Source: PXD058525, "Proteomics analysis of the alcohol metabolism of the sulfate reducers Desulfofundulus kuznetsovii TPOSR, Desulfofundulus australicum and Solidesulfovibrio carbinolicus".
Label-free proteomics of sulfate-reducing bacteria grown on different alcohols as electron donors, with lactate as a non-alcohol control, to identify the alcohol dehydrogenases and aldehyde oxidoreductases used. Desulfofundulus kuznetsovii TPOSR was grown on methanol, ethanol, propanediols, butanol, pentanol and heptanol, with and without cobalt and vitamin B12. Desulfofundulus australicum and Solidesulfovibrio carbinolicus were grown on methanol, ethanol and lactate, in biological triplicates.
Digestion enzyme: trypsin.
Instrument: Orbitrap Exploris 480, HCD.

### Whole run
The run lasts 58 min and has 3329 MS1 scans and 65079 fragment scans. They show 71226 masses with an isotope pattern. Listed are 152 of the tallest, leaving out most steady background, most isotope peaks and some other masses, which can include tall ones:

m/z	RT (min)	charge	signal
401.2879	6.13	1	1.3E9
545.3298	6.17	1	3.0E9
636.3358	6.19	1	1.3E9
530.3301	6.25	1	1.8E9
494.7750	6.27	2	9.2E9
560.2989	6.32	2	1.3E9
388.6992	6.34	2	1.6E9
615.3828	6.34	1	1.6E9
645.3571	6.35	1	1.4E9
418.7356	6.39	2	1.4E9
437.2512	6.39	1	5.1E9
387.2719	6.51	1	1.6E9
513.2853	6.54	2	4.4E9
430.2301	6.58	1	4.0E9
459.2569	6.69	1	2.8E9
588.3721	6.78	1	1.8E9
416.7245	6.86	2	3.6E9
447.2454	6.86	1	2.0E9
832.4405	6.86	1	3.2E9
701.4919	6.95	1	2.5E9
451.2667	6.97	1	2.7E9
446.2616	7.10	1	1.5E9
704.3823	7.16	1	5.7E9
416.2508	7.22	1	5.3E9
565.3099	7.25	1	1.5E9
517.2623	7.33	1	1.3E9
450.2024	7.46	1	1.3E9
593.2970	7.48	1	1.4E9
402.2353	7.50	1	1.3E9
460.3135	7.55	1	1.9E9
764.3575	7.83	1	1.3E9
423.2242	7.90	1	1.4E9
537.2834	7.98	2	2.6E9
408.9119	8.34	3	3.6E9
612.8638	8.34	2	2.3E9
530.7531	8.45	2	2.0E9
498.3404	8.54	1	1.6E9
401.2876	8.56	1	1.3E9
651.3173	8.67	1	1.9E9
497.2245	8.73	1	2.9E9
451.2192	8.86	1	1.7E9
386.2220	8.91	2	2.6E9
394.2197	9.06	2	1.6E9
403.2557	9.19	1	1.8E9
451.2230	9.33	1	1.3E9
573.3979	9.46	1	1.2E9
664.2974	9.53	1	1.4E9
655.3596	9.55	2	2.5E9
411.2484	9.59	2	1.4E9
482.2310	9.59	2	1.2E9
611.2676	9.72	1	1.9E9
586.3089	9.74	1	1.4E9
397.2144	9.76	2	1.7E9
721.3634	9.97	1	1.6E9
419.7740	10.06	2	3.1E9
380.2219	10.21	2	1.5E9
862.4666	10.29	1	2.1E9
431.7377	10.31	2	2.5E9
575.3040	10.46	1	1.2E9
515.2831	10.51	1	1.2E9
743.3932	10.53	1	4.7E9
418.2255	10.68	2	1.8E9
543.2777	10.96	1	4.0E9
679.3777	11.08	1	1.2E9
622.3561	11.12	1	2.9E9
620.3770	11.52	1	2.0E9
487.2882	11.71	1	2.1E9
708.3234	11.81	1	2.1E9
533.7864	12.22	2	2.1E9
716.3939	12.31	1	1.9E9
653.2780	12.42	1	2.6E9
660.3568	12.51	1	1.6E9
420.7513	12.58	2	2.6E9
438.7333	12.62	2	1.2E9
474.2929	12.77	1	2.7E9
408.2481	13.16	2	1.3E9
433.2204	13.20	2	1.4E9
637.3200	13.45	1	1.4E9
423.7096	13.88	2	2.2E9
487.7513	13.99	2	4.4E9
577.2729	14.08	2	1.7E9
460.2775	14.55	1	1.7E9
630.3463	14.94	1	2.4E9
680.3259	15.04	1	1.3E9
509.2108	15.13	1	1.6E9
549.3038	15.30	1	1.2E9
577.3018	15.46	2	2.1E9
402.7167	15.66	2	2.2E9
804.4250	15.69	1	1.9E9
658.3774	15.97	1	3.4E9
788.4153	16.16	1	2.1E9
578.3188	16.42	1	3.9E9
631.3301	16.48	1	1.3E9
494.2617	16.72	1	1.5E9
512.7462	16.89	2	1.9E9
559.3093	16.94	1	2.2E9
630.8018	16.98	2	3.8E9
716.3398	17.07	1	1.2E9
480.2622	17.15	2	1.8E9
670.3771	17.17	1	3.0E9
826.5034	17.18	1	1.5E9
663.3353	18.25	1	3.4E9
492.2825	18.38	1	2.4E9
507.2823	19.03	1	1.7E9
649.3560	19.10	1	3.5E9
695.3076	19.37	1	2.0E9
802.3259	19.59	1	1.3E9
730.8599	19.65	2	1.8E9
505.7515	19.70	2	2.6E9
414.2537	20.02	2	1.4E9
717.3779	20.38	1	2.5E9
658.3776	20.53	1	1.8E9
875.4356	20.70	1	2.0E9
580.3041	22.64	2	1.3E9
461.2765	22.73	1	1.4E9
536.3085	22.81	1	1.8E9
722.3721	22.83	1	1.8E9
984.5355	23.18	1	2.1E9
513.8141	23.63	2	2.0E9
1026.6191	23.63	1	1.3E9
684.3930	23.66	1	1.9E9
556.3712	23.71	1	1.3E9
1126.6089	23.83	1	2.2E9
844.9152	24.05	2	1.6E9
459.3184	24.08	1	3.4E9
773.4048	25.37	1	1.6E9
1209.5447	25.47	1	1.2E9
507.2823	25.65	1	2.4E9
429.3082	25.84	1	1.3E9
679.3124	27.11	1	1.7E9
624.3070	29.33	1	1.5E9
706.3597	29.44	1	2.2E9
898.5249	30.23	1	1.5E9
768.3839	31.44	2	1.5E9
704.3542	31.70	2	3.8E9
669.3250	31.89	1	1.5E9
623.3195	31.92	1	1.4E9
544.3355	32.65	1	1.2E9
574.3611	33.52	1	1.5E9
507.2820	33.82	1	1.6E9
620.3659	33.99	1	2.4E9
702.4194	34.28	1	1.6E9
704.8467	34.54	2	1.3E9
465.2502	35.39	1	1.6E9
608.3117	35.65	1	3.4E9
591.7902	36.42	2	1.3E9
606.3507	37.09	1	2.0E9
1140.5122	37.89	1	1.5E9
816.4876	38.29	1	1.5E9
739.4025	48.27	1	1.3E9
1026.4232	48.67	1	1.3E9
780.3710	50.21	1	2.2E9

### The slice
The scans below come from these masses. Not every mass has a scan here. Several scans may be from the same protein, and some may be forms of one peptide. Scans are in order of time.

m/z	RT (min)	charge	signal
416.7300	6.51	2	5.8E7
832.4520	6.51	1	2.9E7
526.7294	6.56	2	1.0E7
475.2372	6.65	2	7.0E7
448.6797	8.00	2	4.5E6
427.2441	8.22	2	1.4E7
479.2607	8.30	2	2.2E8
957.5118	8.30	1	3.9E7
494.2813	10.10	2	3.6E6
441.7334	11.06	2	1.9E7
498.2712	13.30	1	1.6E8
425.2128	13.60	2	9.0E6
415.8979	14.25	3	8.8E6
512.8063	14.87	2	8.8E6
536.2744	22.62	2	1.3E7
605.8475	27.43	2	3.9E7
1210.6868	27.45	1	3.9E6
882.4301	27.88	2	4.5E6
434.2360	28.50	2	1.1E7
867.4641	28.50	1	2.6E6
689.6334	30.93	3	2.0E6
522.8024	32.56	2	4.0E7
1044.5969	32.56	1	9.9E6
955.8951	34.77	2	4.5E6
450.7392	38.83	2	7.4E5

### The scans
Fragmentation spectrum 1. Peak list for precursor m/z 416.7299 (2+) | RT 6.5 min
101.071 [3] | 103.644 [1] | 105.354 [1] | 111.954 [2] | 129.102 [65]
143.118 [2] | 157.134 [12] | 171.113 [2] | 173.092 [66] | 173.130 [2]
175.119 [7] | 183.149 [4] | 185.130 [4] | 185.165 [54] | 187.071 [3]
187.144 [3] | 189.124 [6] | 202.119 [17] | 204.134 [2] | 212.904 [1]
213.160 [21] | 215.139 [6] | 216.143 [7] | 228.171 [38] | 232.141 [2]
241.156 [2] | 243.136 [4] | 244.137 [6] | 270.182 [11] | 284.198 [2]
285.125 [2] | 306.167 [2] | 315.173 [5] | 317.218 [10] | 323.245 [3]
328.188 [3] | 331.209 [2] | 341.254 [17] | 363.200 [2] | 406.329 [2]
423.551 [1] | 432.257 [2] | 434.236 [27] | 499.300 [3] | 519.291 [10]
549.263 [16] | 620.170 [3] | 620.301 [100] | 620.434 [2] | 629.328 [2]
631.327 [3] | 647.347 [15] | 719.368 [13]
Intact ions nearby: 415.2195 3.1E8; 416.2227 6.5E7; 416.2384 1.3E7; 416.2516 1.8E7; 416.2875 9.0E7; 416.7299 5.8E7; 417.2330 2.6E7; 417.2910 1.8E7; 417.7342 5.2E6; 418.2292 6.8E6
Top candidate: LVADASTR
Reliability: high, 95%
From: NADPH-dependent 2,4-dienoyl-CoA reductase, sulfur reductase (SAMN02745219_03268, A0A1M6LXL7, Desulfofundulus thermosubterraneus)
Matched peaks:
y(1) 175.119
y(3) 363.200
y(4) 434.236
y(5) 549.263
y(6) 620.301
y(7) 719.368
b(2) 213.160
b(3) 284.198
a(2) 185.165
internal VA-CO 143.118
internal VA 171.113
internal AD 187.071

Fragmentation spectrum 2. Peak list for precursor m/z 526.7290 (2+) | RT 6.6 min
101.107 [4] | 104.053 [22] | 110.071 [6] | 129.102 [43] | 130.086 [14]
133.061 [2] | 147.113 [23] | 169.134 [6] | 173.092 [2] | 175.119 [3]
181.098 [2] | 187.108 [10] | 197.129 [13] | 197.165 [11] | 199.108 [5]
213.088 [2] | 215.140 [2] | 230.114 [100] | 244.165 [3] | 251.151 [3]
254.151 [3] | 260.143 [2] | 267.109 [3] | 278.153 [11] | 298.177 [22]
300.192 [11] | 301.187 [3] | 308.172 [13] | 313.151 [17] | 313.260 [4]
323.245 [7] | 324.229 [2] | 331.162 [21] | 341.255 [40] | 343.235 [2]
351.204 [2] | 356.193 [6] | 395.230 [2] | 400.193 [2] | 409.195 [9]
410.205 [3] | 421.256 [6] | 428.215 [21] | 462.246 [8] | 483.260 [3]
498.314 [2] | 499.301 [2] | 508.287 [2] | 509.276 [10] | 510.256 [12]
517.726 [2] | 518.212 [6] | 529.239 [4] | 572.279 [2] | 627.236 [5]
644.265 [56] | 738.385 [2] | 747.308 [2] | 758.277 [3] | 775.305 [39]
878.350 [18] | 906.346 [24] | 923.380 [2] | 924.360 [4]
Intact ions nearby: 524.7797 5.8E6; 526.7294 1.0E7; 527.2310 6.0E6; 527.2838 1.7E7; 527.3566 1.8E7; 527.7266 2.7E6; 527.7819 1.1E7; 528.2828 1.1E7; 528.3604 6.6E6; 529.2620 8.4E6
Top candidate: RNEEDMMK
Reliability: very high, 99%
From: DNA-directed RNA polymerase subunit alpha (rpoA, A0A1M6GAI9, Desulfofundulus thermosubterraneus)
Matched peaks:
y(1) 147.113
y(2) 278.153
y(3) 409.195
b(3) 400.193
b(4) 529.239
b(5) 644.265
b(6) 775.305
b(7) 906.346
y(1)-H2O 129.102
y(1)-NH3 130.086
y(2)-H2O 260.143
b(5)-NH3 627.236
b(6)-NH3 758.277
a(6) 747.308
a(7) 878.350
prec-H2O²⁺ 517.726
prec-NH3²⁺ 518.212
imm. K 101.107
imm. M 104.053

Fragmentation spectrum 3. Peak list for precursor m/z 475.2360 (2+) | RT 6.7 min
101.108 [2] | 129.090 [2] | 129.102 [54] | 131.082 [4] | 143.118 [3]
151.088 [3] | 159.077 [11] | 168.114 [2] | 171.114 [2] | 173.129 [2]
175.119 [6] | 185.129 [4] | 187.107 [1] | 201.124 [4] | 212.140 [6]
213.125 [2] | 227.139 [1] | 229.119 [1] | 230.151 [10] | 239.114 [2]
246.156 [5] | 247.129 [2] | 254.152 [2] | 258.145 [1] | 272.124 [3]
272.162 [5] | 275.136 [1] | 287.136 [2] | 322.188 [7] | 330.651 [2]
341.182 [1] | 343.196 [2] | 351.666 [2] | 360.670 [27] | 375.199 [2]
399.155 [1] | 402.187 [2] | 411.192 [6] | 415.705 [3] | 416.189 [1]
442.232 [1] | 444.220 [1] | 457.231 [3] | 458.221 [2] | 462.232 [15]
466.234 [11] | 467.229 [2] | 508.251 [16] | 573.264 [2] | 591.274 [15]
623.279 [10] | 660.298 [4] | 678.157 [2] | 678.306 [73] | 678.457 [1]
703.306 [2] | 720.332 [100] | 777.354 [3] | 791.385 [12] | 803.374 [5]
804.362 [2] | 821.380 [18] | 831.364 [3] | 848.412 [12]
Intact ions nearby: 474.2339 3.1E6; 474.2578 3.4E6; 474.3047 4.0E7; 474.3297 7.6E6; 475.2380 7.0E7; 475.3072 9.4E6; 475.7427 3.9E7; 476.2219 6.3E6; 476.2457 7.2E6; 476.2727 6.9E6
Top candidate: TGLSESEAR
Reliability: very high, 99%
From: NADPH-dependent 2,4-dienoyl-CoA reductase, sulfur reductase (SAMN02745219_03268, A0A1M6LXL7, Desulfofundulus thermosubterraneus)
Matched peaks:
y(1) 175.119
y(2) 246.156
y(3) 375.199
y(4) 462.232
y(5) 591.274
y(6) 678.306
y(7) 791.385
y(8) 848.412
b(2) 159.077
b(3) 272.162
y(4)-H2O 444.220
y(5)-H2O 573.264
y(5)-H2O²⁺ 287.136
y(6)-H2O 660.298
y(6)-H2O²⁺ 330.651
y(8)-H2O²⁺ 415.705
b(3)-H2O 254.152
b(4)-H2O 341.182
a(2) 131.082
internal GLS 258.145

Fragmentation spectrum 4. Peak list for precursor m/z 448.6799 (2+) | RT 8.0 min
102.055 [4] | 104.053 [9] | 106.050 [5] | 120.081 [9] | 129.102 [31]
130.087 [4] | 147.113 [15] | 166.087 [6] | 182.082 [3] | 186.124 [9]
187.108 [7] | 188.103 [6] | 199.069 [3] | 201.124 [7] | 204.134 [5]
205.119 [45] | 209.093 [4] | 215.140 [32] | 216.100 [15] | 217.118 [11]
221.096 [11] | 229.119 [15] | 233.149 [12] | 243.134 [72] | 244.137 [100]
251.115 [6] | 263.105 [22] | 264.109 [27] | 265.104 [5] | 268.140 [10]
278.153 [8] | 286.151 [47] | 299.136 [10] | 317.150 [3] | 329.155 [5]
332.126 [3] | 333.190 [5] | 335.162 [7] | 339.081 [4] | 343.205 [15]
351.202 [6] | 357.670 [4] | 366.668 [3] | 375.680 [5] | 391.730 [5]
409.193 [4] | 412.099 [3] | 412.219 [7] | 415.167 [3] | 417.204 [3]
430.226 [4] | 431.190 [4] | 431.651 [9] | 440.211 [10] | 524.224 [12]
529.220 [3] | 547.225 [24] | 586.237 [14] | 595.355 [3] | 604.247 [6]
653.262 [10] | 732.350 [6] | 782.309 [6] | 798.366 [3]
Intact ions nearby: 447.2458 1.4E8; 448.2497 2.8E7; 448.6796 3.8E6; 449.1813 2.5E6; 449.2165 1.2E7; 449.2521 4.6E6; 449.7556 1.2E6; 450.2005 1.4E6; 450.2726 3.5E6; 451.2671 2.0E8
Against scan 2, the neutral mass is about 156.10 Da lighter. The peaks in common include scan 2's y(1), y(2) and y(3).
Top candidate: NEEDMMK
Reliability: high, 90%
From: DNA-directed RNA polymerase subunit alpha (rpoA, A0A1M6GAI9, Desulfofundulus thermosubterraneus)
Matched peaks:
y(1) 147.113
y(2) 278.153
y(3) 409.193
y(4) 524.224
y(5) 653.262
y(6) 782.309
y(1)-H2O 129.102
y(1)-NH3 130.087
a(2) 216.100
imm. E 102.055
imm. M 104.053

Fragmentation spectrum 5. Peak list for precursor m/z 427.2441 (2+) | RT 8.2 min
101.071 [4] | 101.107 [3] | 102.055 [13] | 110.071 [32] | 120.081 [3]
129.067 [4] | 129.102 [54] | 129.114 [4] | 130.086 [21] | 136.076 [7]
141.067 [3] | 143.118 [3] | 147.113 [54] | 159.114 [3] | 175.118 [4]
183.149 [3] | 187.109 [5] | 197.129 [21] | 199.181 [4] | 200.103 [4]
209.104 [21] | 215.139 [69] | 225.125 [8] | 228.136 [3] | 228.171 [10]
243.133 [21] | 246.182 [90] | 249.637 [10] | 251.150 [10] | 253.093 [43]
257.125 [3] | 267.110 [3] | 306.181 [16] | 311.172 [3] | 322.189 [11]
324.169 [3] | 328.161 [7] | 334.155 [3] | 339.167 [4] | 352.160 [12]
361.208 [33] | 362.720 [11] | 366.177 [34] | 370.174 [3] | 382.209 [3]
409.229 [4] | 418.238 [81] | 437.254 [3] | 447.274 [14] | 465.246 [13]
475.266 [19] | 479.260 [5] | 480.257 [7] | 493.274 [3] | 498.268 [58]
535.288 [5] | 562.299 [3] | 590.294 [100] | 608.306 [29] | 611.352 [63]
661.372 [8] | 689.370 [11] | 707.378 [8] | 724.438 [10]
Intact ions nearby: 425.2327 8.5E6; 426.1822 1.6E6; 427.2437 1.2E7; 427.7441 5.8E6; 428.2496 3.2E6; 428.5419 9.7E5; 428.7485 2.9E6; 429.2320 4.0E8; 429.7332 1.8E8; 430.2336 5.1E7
Top candidate: ELLHDVK
Reliability: very high, 99%
From: Ribosome-binding factor A (rbfA, A0A1M6B4Y1, Desulfofundulus thermosubterraneus)
Matched peaks:
y(1) 147.113
y(2) 246.182
y(3) 361.208
y(4) 498.268
y(4)²⁺ 249.637
y(5) 611.352
y(5)²⁺ 306.181
y(6) 724.438
y(6)²⁺ 362.720
b(2) 243.133
b(4) 493.274
b(5) 608.306
b(6) 707.378
y(1)-H2O 129.102
y(1)-NH3 130.086
y(2)-H2O 228.171
y(4)-H2O 480.257
b(2)-H2O 225.125
b(4)-H2O 475.266
b(5)-H2O 590.294
b(6)-H2O 689.370
a(1) 102.055
a(2) 215.139
prec-H2O²⁺ 418.238
internal LH 251.150
internal HD 253.093
internal HDV 352.160
internal LHD 366.177
internal LHDV 465.246
internal LLHD 479.260
imm. K 101.107
imm. H 110.071

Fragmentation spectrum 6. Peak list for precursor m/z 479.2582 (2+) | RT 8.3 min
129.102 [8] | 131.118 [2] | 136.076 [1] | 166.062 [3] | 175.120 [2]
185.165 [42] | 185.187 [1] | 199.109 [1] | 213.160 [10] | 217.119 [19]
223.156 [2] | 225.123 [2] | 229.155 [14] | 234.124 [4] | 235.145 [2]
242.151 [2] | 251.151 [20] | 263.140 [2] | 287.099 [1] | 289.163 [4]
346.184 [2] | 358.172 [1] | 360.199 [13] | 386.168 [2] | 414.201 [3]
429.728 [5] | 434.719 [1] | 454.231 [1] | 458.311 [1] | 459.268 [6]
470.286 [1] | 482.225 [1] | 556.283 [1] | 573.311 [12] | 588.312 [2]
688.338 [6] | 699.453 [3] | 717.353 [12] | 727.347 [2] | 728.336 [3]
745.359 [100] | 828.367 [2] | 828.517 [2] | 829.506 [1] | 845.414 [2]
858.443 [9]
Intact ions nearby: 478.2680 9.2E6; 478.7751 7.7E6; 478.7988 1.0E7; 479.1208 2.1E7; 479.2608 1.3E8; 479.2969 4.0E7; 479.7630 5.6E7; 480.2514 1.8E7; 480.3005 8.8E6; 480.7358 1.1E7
Top candidate: VIGDNVAGGR
Reliability: very high, 99%
From: NADPH-dependent 2,4-dienoyl-CoA reductase, sulfur reductase (SAMN02745219_03268, A0A1M6LXL7, Desulfofundulus thermosubterraneus)
Matched peaks:
y(1) 175.120
y(3) 289.163
y(4) 360.199
y(5) 459.268
y(6) 573.311
y(7) 688.338
y(8) 745.359
y(9) 858.443
y(9)²⁺ 429.728
b(2) 213.160
y(6)-NH3 556.283
y(8)-H2O 727.347
y(8)-NH3 728.336
b(5)-NH3 482.225
a(2) 185.165
internal GDN 287.099
internal GDNV 386.168

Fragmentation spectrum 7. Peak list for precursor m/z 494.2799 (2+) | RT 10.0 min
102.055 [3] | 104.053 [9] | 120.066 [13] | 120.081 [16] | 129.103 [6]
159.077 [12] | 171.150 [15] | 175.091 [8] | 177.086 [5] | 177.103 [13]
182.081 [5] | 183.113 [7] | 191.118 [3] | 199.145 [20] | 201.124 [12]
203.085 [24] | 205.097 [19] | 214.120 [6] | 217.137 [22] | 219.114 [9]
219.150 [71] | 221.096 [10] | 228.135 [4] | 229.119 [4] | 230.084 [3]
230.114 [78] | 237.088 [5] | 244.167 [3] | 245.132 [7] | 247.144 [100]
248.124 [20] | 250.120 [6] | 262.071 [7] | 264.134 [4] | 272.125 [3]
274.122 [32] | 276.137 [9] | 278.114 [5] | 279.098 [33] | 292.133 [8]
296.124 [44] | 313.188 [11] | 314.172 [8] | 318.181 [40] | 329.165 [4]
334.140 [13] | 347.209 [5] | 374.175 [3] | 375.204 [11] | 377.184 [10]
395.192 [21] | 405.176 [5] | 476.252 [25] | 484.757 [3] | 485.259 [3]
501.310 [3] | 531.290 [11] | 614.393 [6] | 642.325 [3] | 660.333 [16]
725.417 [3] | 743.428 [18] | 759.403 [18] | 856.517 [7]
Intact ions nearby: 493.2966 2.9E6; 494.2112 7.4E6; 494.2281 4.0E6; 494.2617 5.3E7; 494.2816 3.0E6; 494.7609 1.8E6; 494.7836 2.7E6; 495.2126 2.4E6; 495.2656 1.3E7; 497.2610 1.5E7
Top candidate: MLEIEKPK
Reliability: high, 90%
From: DNA-directed RNA polymerase subunit alpha (rpoA, A0A1M6GAI9, Desulfofundulus thermosubterraneus)
Matched peaks:
y(2) 244.167
y(4) 501.310
y(5) 614.393
y(6) 743.428
y(7) 856.517
b(2) 245.132
b(3) 374.175
y(1)-H2O 129.103
y(6)-H2O 725.417
a(2) 217.137
imm. E 102.055
imm. M 104.053

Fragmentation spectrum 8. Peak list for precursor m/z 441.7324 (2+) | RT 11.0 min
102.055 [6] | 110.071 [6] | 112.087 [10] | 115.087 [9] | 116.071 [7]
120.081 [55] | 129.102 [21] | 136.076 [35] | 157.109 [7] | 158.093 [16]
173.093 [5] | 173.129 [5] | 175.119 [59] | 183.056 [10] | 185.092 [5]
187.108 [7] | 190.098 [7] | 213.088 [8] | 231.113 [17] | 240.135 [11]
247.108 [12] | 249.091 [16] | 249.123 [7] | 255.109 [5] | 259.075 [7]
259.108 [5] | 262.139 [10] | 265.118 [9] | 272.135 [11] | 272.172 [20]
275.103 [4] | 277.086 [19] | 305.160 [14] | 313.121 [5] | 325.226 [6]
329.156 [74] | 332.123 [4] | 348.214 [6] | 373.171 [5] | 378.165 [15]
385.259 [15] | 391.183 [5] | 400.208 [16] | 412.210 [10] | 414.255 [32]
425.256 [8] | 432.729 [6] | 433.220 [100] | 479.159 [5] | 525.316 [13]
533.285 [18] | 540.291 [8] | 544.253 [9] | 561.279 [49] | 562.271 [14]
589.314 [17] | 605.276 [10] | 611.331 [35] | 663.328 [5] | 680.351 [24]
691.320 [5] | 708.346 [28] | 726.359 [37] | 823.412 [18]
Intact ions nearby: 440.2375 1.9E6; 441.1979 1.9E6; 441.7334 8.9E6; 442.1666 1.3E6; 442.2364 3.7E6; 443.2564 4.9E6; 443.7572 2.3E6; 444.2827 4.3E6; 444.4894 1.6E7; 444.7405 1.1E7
Top candidate: RDAAFFR
Reliability: very high, 99%
From: NADPH-dependent 2,4-dienoyl-CoA reductase, sulfur reductase (SAMN02745219_03268, A0A1M6LXL7, Desulfofundulus thermosubterraneus)
Matched peaks:
y(1) 175.119
y(4) 540.291
y(5) 611.331
y(6) 726.359
b(2) 272.135
b(5) 561.279
b(6) 708.346
y(1)-H2O 157.109
y(1)-NH3 158.093
y(2)-NH3 305.160
y(4)-NH3²⁺ 262.139
b(2)-NH3 255.109
b(5)-NH3 544.253
b(6)-NH3 691.320
a(5) 533.285
a(6) 680.351
prec-H2O²⁺ 432.729
prec-NH3²⁺ 433.220
imm. R-NH3 112.087
imm. F 120.081

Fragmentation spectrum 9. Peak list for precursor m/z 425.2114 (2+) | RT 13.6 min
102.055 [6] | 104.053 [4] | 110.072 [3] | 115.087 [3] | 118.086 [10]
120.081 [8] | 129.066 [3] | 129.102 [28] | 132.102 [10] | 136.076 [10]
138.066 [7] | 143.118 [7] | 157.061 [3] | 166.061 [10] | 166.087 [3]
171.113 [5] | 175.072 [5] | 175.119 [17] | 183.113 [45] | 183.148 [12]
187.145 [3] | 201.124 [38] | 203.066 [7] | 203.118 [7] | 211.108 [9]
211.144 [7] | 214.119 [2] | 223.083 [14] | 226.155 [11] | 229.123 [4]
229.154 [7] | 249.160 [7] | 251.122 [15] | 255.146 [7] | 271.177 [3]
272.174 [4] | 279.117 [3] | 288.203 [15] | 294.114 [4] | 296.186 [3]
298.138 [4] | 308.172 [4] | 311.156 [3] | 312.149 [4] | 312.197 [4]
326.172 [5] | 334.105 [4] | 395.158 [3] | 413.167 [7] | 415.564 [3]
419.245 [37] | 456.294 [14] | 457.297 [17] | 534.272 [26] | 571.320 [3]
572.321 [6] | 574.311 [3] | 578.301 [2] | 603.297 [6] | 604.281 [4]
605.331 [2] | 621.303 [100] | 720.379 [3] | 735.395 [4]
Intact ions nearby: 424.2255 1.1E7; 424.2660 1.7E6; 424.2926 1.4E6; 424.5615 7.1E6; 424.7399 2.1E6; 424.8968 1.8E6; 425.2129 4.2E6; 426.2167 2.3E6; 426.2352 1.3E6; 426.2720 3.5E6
Top candidate: EVSDMLR
Reliability: high, 95%
From: Ribosome-binding factor A (rbfA, A0A1M6B4Y1, Desulfofundulus thermosubterraneus)
Matched peaks:
y(1) 175.119
y(2) 288.203
y(3) 419.245
y(4) 534.272
y(5) 621.303
y(5)²⁺ 311.156
y(6) 720.379
y(2)-NH3 271.177
y(5)-H2O 603.297
y(5)-NH3 604.281
b(2)-H2O 211.108
b(3)-H2O 298.138
b(4)-H2O 413.167
a(1) 102.055
a(2) 201.124
internal SD-CO 175.072
internal SD 203.066
imm. M 104.053

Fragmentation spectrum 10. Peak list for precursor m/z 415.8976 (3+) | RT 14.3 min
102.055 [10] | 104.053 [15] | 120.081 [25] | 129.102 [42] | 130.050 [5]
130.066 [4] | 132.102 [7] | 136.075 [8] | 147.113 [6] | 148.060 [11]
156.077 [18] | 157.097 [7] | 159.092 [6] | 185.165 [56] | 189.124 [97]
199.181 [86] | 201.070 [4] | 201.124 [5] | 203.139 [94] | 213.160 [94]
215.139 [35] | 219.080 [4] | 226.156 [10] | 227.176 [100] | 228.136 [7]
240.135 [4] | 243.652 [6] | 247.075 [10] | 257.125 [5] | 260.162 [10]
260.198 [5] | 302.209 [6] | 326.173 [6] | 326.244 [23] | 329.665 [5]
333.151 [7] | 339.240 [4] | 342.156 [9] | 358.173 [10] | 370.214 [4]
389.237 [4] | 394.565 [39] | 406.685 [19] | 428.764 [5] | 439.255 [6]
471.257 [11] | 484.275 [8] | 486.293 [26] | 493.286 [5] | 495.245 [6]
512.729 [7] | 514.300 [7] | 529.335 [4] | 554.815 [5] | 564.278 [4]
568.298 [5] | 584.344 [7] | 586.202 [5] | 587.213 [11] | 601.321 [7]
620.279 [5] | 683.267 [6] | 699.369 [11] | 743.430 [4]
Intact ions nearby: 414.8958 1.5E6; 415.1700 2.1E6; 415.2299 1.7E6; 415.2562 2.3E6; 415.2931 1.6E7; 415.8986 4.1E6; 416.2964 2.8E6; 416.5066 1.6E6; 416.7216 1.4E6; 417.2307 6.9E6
Top candidate: M(+15.99)LEIEKPKIE
Reliability: low, 60%
From: DNA-directed RNA polymerase subunit alpha (rpoA, A0A1M6GAI9, Desulfofundulus thermosubterraneus), if the peptide is right
Matched peaks:
y(1) 148.060
y(3) 389.237
y(4) 486.293
y(4)²⁺ 243.652
y(6) 743.430
y(7)²⁺ 428.764
y(8)²⁺ 493.286
y(1)-H2O 130.050
b(3)-CH4SO 326.173
b(4)-CH4SO 439.255
b(5)-CH4SO 568.298
b(8)-H2O²⁺ 484.275
prec-CH4SO³⁺ 394.565
imm. E 102.055
imm. M 104.053

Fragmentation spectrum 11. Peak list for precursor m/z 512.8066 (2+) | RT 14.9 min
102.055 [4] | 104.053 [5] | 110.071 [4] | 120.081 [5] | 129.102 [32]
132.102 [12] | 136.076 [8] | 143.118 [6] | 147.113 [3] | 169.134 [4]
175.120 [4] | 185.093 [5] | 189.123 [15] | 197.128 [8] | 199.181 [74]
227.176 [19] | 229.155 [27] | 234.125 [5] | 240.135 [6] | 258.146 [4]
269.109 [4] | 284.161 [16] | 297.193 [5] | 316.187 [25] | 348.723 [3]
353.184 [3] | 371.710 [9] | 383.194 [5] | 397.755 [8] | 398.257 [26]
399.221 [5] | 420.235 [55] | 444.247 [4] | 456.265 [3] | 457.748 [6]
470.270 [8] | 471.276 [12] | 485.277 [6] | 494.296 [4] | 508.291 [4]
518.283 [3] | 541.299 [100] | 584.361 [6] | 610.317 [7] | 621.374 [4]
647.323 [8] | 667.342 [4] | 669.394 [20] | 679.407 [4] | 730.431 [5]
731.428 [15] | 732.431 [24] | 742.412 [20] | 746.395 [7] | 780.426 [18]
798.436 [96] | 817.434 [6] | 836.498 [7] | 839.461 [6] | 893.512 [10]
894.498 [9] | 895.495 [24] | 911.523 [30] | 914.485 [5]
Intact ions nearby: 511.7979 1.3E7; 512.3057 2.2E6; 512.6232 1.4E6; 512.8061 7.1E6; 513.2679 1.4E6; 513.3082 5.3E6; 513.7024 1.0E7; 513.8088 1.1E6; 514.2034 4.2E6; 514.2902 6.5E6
Top candidate: IIEKPPSAGL
Reliability: very high, 99%
From: NH(3)-dependent NAD(+) synthetase (nadE, A0A1M6H6M7, Desulfofundulus thermosubterraneus)
Matched peaks:
y(1) 132.102
y(2) 189.123
y(5) 444.247
y(6) 541.299
y(7) 669.394
y(8) 798.436
y(9) 911.523
y(9)²⁺ 456.265
b(2) 227.176
b(8) 836.498
b(9) 893.512
y(8)-H2O 780.426
y(9)-NH3 894.498
a(2) 199.181
internal PS 185.093
internal EK-H2O 240.135
internal EK 258.146
internal PPSA 353.184
imm. E 102.055

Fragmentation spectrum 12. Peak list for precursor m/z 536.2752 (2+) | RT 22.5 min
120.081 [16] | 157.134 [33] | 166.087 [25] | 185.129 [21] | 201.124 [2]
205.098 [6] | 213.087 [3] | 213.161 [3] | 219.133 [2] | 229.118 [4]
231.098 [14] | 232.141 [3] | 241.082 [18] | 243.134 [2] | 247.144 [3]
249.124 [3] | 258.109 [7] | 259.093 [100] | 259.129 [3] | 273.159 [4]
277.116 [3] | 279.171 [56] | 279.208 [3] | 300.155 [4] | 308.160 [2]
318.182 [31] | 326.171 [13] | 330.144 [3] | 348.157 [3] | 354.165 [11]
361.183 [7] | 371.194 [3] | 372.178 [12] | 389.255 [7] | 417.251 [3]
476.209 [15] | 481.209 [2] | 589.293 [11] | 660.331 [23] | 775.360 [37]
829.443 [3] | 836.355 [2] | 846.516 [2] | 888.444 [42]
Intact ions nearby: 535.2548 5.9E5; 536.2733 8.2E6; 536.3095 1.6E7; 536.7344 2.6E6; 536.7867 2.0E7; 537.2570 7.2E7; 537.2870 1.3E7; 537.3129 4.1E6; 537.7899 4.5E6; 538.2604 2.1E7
Top candidate: no reliable match

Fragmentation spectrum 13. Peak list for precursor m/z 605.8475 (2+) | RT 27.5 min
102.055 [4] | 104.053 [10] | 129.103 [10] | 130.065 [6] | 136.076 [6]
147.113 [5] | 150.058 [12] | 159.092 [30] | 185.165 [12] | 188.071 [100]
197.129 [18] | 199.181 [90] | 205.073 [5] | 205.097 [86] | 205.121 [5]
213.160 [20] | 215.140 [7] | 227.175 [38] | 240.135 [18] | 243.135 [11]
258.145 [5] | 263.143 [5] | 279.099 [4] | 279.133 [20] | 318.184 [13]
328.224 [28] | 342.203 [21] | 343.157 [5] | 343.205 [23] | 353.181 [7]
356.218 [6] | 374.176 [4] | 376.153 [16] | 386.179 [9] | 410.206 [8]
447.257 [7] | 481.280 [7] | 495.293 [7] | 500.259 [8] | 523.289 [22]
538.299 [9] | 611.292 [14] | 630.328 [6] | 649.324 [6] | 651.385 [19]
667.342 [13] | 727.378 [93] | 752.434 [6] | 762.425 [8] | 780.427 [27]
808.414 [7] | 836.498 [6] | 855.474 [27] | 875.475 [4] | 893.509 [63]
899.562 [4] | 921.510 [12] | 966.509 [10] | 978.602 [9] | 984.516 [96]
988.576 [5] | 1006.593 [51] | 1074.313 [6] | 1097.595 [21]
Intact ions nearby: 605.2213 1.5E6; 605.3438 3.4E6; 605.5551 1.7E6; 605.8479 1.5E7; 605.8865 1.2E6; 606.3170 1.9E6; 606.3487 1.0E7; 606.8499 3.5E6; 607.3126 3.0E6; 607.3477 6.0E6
Against scan 11, the neutral mass is about 186.08 Da heavier. Recurring here: that scan's b(2) and b(9). Shifted by that mass: scan 11's y(1) to 318.184 (y(2) here), y(5) to 630.328 (y(6) here), y(6) to 727.378 (y(7) here), y(7) to 855.474 (y(8) here), y(8) to 984.516 (y(9) here).
Top candidate: IIEKPPSAGLW
Reliability: very high, 99%
From: NH(3)-dependent NAD(+) synthetase (nadE, A0A1M6H6M7, Desulfofundulus thermosubterraneus)
Matched peaks:
y(1) 205.097
y(2) 318.184
y(6) 630.328
y(7) 727.378
y(8) 855.474
y(9) 984.516
y(10) 1097.595
b(2) 227.175
b(3) 356.218
b(9) 893.509
b(9)²⁺ 447.257
b(10) 1006.593
y(9)-H2O 966.509
b(10)-H2O 988.576
a(2) 199.181
a(3) 328.224
a(10) 978.602
internal IE-CO 215.140
internal EK-H2O 240.135
internal IE 243.135
internal EK 258.145
internal PPSA 353.181
internal PPSAG 410.206
internal PPSAGL 523.289
imm. E 102.055
imm. W 159.092

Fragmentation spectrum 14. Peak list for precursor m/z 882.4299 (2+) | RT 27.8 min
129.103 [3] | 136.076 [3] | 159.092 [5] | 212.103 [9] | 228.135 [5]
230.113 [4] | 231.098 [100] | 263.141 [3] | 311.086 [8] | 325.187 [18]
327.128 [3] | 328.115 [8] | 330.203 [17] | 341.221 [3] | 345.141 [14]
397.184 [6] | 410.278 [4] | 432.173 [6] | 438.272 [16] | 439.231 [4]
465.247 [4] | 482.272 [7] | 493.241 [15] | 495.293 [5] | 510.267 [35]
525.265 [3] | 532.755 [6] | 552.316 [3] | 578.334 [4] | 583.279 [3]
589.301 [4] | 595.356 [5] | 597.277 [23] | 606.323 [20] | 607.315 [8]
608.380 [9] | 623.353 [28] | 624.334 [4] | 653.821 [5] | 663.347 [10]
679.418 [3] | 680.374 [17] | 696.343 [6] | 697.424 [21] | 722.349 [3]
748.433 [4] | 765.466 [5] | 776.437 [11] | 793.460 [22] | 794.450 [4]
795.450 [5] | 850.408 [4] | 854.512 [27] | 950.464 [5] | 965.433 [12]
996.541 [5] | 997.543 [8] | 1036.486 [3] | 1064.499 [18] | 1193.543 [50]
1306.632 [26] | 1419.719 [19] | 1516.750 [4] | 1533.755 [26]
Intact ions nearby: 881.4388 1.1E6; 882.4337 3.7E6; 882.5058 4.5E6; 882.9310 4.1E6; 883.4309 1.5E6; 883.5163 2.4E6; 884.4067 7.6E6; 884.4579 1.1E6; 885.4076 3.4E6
Top candidate: AGDIIHDQDVEILNPD
Reliability: very high, 99%
From: DNA-directed RNA polymerase subunit alpha (rpoA, A0A1M6GAI9, Desulfofundulus thermosubterraneus)
Matched peaks:
y(2) 231.098
y(3) 345.141
b(6) 607.315
b(7) 722.349
b(8) 850.408
b(9) 965.433
b(10) 1064.499
b(10)²⁺ 532.755
b(11) 1193.543
b(11)²⁺ 597.277
b(12) 1306.632
b(12)²⁺ 653.821
b(13) 1419.719
b(14) 1533.755
y(3)-H2O 327.128
y(3)-NH3 328.115
internal NP 212.103
internal LN 228.135
internal LNP 325.187
internal ILN 341.221
internal ILNP 438.272

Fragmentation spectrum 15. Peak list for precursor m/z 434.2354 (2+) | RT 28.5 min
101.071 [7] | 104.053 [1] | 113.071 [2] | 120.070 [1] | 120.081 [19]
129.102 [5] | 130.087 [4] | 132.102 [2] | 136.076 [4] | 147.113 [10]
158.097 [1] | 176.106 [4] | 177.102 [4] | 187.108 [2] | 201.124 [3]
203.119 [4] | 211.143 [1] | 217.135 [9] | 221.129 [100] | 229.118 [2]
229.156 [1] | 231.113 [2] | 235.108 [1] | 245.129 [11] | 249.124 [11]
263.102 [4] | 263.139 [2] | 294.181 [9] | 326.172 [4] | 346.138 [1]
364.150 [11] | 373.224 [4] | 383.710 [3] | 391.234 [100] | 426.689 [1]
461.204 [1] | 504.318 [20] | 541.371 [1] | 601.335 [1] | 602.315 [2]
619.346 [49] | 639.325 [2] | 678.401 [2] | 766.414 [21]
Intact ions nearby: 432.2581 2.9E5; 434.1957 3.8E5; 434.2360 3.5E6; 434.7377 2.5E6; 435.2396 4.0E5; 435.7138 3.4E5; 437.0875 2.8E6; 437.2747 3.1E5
Top candidate: TFDIPFK
Reliability: very high, 98%
From: NH(3)-dependent NAD(+) synthetase (nadE, A0A1M6H6M7, Desulfofundulus thermosubterraneus)
Matched peaks:
y(1) 147.113
y(2) 294.181
y(3) 391.234
y(4) 504.318
y(5) 619.346
y(6) 766.414
y(6)²⁺ 383.710
b(2) 249.124
b(3) 364.150
y(1)-H2O 129.102
y(1)-NH3 130.087
y(3)-H2O 373.224
y(5)-H2O 601.335
y(5)-NH3 602.315
b(2)-H2O 231.113
b(3)-H2O 346.138
a(2) 221.129
internal DI-CO 201.124
internal IP 211.143
internal PF-CO 217.135
internal DI 229.118
internal FD-CO 235.108
internal PF 245.129
internal FD 263.102
internal DIP 326.172
imm. F 120.081

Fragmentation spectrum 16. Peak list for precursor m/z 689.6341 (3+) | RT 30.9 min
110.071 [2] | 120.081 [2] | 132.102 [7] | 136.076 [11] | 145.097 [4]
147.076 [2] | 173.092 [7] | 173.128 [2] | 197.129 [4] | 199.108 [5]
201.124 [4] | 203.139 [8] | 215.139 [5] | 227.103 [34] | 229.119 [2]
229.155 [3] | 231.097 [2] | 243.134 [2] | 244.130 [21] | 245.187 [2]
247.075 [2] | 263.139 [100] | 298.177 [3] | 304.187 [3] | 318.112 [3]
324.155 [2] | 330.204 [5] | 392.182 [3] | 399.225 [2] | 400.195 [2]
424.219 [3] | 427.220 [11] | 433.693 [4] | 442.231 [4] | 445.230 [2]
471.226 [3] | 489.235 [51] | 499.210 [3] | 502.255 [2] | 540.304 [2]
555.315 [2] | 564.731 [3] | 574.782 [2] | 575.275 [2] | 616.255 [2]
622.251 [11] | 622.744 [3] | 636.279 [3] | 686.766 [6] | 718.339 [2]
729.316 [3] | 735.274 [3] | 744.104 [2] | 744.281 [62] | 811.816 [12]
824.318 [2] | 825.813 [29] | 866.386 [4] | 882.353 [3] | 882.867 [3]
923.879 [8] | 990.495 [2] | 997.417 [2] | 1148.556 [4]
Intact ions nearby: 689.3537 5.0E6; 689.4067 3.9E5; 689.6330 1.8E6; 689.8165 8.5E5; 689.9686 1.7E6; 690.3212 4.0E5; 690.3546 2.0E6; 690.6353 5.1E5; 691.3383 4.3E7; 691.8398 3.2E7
Top candidate: RAGDEEAHMMDEDYLTAL
Reliability: low, 50%
Close rivals: RAGDEEAHMMDEDYITAL, low, 50%
These differ only by I and L, which have the same mass.
From: Lysine--tRNA ligase (lysS, A0A1M6JXT7, Desulfofundulus thermosubterraneus)
Matched peaks (best match):
y(1) 132.102
y(2) 203.139
y(3) 304.187
b(4) 400.195
b(7) 729.316
b(8)²⁺ 433.693
b(9) 997.417
b(9)²⁺ 499.210
b(10)²⁺ 564.731
b(11)²⁺ 622.251
b(12)²⁺ 686.766
b(13)²⁺ 744.281
b(14)²⁺ 825.813
b(15)²⁺ 882.353
y(15)-H2O²⁺ 882.867
b(13)-H2O²⁺ 735.274
b(16)-H2O²⁺ 923.879
internal DYL 392.182
imm. H 110.071
imm. Y 136.076

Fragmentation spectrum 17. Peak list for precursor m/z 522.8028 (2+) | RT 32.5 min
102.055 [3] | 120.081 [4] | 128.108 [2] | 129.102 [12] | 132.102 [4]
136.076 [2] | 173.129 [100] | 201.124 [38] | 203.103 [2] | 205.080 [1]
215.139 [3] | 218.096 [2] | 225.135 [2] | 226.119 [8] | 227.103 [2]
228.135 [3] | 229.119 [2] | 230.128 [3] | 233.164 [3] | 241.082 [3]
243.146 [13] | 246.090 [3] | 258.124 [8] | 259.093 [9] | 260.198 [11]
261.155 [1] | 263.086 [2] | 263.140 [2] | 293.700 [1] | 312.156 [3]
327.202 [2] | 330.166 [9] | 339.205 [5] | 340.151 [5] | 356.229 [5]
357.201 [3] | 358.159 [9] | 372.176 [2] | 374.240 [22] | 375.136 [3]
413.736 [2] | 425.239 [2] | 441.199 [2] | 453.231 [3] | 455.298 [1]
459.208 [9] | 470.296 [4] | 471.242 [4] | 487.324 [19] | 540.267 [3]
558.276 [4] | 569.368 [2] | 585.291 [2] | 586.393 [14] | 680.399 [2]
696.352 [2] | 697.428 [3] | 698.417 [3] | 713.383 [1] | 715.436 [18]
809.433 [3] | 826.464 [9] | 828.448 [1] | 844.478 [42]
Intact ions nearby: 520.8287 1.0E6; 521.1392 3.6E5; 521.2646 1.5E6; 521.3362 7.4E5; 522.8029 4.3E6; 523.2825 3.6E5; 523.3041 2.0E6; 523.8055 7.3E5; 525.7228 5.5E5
Top candidate: SLEEVINKL
Reliability: very high, 99%
From: DNA-directed RNA polymerase subunit alpha (rpoA, A0A1M6GAI9, Desulfofundulus thermosubterraneus)
Matched peaks:
y(1) 132.102
y(2) 260.198
y(3) 374.240
y(4) 487.324
y(5) 586.393
y(5)²⁺ 293.700
y(6) 715.436
y(7) 844.478
b(2) 201.124
b(3) 330.166
b(4) 459.208
b(5) 558.276
y(3)-H2O 356.229
y(4)-NH3 470.296
y(5)-NH3 569.368
y(6)-H2O 697.428
y(7)-H2O 826.464
y(7)-H2O²⁺ 413.736
b(3)-H2O 312.156
b(4)-H2O 441.199
b(5)-H2O 540.267
a(2) 173.129
internal IN 228.135
internal EV 229.119
internal EE-H2O 241.082
internal NK 243.146
internal EE 259.093
internal VIN 327.202
internal EEV-H2O 340.151
internal EEV 358.159
internal LEE 372.176
internal VINK 455.298
internal LEEV 471.242
imm. E 102.055

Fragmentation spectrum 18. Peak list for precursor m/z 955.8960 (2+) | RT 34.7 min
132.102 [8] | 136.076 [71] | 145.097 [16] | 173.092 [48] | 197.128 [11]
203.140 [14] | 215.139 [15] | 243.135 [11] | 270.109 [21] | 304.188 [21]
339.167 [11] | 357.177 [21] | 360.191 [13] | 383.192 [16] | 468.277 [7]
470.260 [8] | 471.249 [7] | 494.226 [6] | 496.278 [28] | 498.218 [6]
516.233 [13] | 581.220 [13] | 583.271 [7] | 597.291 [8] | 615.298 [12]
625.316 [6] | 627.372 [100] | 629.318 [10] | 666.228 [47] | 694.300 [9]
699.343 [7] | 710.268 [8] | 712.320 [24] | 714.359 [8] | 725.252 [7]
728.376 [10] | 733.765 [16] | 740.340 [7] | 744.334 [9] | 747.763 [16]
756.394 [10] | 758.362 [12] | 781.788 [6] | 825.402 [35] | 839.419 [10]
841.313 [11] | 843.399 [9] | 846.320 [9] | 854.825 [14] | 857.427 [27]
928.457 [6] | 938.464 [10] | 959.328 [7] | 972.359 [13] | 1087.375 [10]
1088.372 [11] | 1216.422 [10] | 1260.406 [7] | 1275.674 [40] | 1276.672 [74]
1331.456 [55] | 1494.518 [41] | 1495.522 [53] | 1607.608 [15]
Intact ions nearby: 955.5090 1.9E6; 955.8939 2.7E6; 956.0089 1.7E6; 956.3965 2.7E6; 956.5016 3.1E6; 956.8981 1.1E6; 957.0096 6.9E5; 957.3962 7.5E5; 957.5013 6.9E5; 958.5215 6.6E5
Top candidate: AGDEEAHMMDEDYLTAL
Reliability: low, 50%
Close rivals: AGDEEAHMMDEDYITAL, low, 50%
These differ only by I and L, which have the same mass.
From: Lysine--tRNA ligase (lysS, A0A1M6JXT7, Desulfofundulus thermosubterraneus)
Matched peaks (best match):
y(1) 132.102
y(2) 203.140
y(3) 304.188
b(7) 710.268
b(8) 841.313
b(9) 972.359
b(10) 1087.375
b(11) 1216.422
b(12) 1331.456
b(12)²⁺ 666.228
b(13) 1494.518
b(13)²⁺ 747.763
b(14) 1607.608
b(15)²⁺ 854.825
imm. Y 136.076
b(10) isotope 1088.372
b(13) isotope 1495.522

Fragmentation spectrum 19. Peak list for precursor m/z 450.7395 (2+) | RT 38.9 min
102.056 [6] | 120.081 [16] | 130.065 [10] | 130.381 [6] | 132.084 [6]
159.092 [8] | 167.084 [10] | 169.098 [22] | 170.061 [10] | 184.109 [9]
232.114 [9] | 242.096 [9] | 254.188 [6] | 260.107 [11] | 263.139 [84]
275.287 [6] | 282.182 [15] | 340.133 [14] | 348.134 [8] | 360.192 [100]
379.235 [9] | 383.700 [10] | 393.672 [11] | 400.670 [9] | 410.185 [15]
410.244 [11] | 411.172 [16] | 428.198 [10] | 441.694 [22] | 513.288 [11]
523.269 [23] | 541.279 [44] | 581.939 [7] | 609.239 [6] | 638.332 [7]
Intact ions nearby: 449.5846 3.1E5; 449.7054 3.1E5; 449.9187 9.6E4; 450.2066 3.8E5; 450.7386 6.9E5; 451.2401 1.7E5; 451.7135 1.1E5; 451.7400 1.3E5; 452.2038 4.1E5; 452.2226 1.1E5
Top candidate: QMPALPPF
Reliability: moderate, 70%
From: NH(3)-dependent NAD(+) synthetase (nadE, A0A1M6H6M7, Desulfofundulus thermosubterraneus), if the peptide is right
Matched peaks:
y(2) 263.139
y(3) 360.192
b(2) 260.107
b(4) 428.198
b(5) 541.279
b(6) 638.332
b(2)-H2O 242.096
b(3)-NH3 340.133
b(4)-H2O 410.185
b(4)-NH3 411.172
b(5)-H2O 523.269
a(2) 232.114
a(5) 513.288
internal PA 169.098
internal PAL 282.182
internal PALP 379.235
imm. F 120.081

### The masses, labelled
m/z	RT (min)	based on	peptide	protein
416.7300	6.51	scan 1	LVADASTR	NADPH-dependent 2,4-dienoyl-CoA reductase, sulfur reductase (A0A1M6LXL7)
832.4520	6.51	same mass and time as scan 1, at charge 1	LVADASTR	NADPH-dependent 2,4-dienoyl-CoA reductase, sulfur reductase (A0A1M6LXL7)
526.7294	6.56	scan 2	RNEEDMMK	rpoA
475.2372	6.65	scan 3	TGLSESEAR	NADPH-dependent 2,4-dienoyl-CoA reductase, sulfur reductase (A0A1M6LXL7)
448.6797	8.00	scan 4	NEEDMMK	rpoA
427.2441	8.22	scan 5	ELLHDVK	rbfA
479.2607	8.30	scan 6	VIGDNVAGGR	NADPH-dependent 2,4-dienoyl-CoA reductase, sulfur reductase (A0A1M6LXL7)
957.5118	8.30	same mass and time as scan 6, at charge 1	VIGDNVAGGR	NADPH-dependent 2,4-dienoyl-CoA reductase, sulfur reductase (A0A1M6LXL7)
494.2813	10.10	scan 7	MLEIEKPK	rpoA
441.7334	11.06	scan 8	RDAAFFR	NADPH-dependent 2,4-dienoyl-CoA reductase, sulfur reductase (A0A1M6LXL7)
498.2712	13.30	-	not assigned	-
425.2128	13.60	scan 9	EVSDMLR	rbfA
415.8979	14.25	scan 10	M(+15.99)LEIEKPKIE (uncertain)	rpoA, if the peptide is right
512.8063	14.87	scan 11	IIEKPPSAGL	nadE
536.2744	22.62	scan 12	not assigned	-
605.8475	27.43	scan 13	IIEKPPSAGLW	nadE
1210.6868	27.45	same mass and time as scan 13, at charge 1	IIEKPPSAGLW	nadE
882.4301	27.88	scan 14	AGDIIHDQDVEILNPD	rpoA
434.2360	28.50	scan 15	TFDIPFK	nadE
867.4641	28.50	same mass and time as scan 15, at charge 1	TFDIPFK	nadE
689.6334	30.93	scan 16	RAGDEEAHMMDEDYLTAL (I or L uncertain)	lysS
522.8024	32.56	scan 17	SLEEVINKL	rpoA
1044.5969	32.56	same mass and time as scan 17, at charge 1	SLEEVINKL	rpoA
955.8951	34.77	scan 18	AGDEEAHMMDEDYLTAL (I or L uncertain)	lysS
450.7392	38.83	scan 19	QMPALPPF (uncertain)	nadE, if the peptide is right

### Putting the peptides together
- Scans 1, 3, 6 and 8: 4 peptides of NADPH-dependent 2,4-dienoyl-CoA reductase, sulfur reductase (SAMN02745219_03268, A0A1M6LXL7, Desulfofundulus thermosubterraneus). These scans cover residues 72-78, 321-330, 352-360 and 390-397 of its 569 residues.
- Scans 2, 4, 7, 14 and 17: 5 peptides of DNA-directed RNA polymerase subunit alpha (rpoA, A0A1M6GAI9, Desulfofundulus thermosubterraneus). These scans cover residues 1-8, 109-124, 280-287 and 295-303 of its 315 residues. Scan 10 may belong here too.
- Scans 5 and 9: 2 peptides of Ribosome-binding factor A (rbfA, A0A1M6B4Y1, Desulfofundulus thermosubterraneus). These scans cover residues 15-21 and 105-111 of its 119 residues.
- Scans 11, 13 and 15: 3 peptides of NH(3)-dependent NAD(+) synthetase (nadE, A0A1M6H6M7, Desulfofundulus thermosubterraneus). These scans cover residues 72-78 and 178-188 of its 240 residues. Scan 19 may belong here too.
- Scans 16 and 18: 2 peptides of Lysine--tRNA ligase (lysS, A0A1M6JXT7, Desulfofundulus thermosubterraneus). These scans cover residues 440-457 of its 497 residues.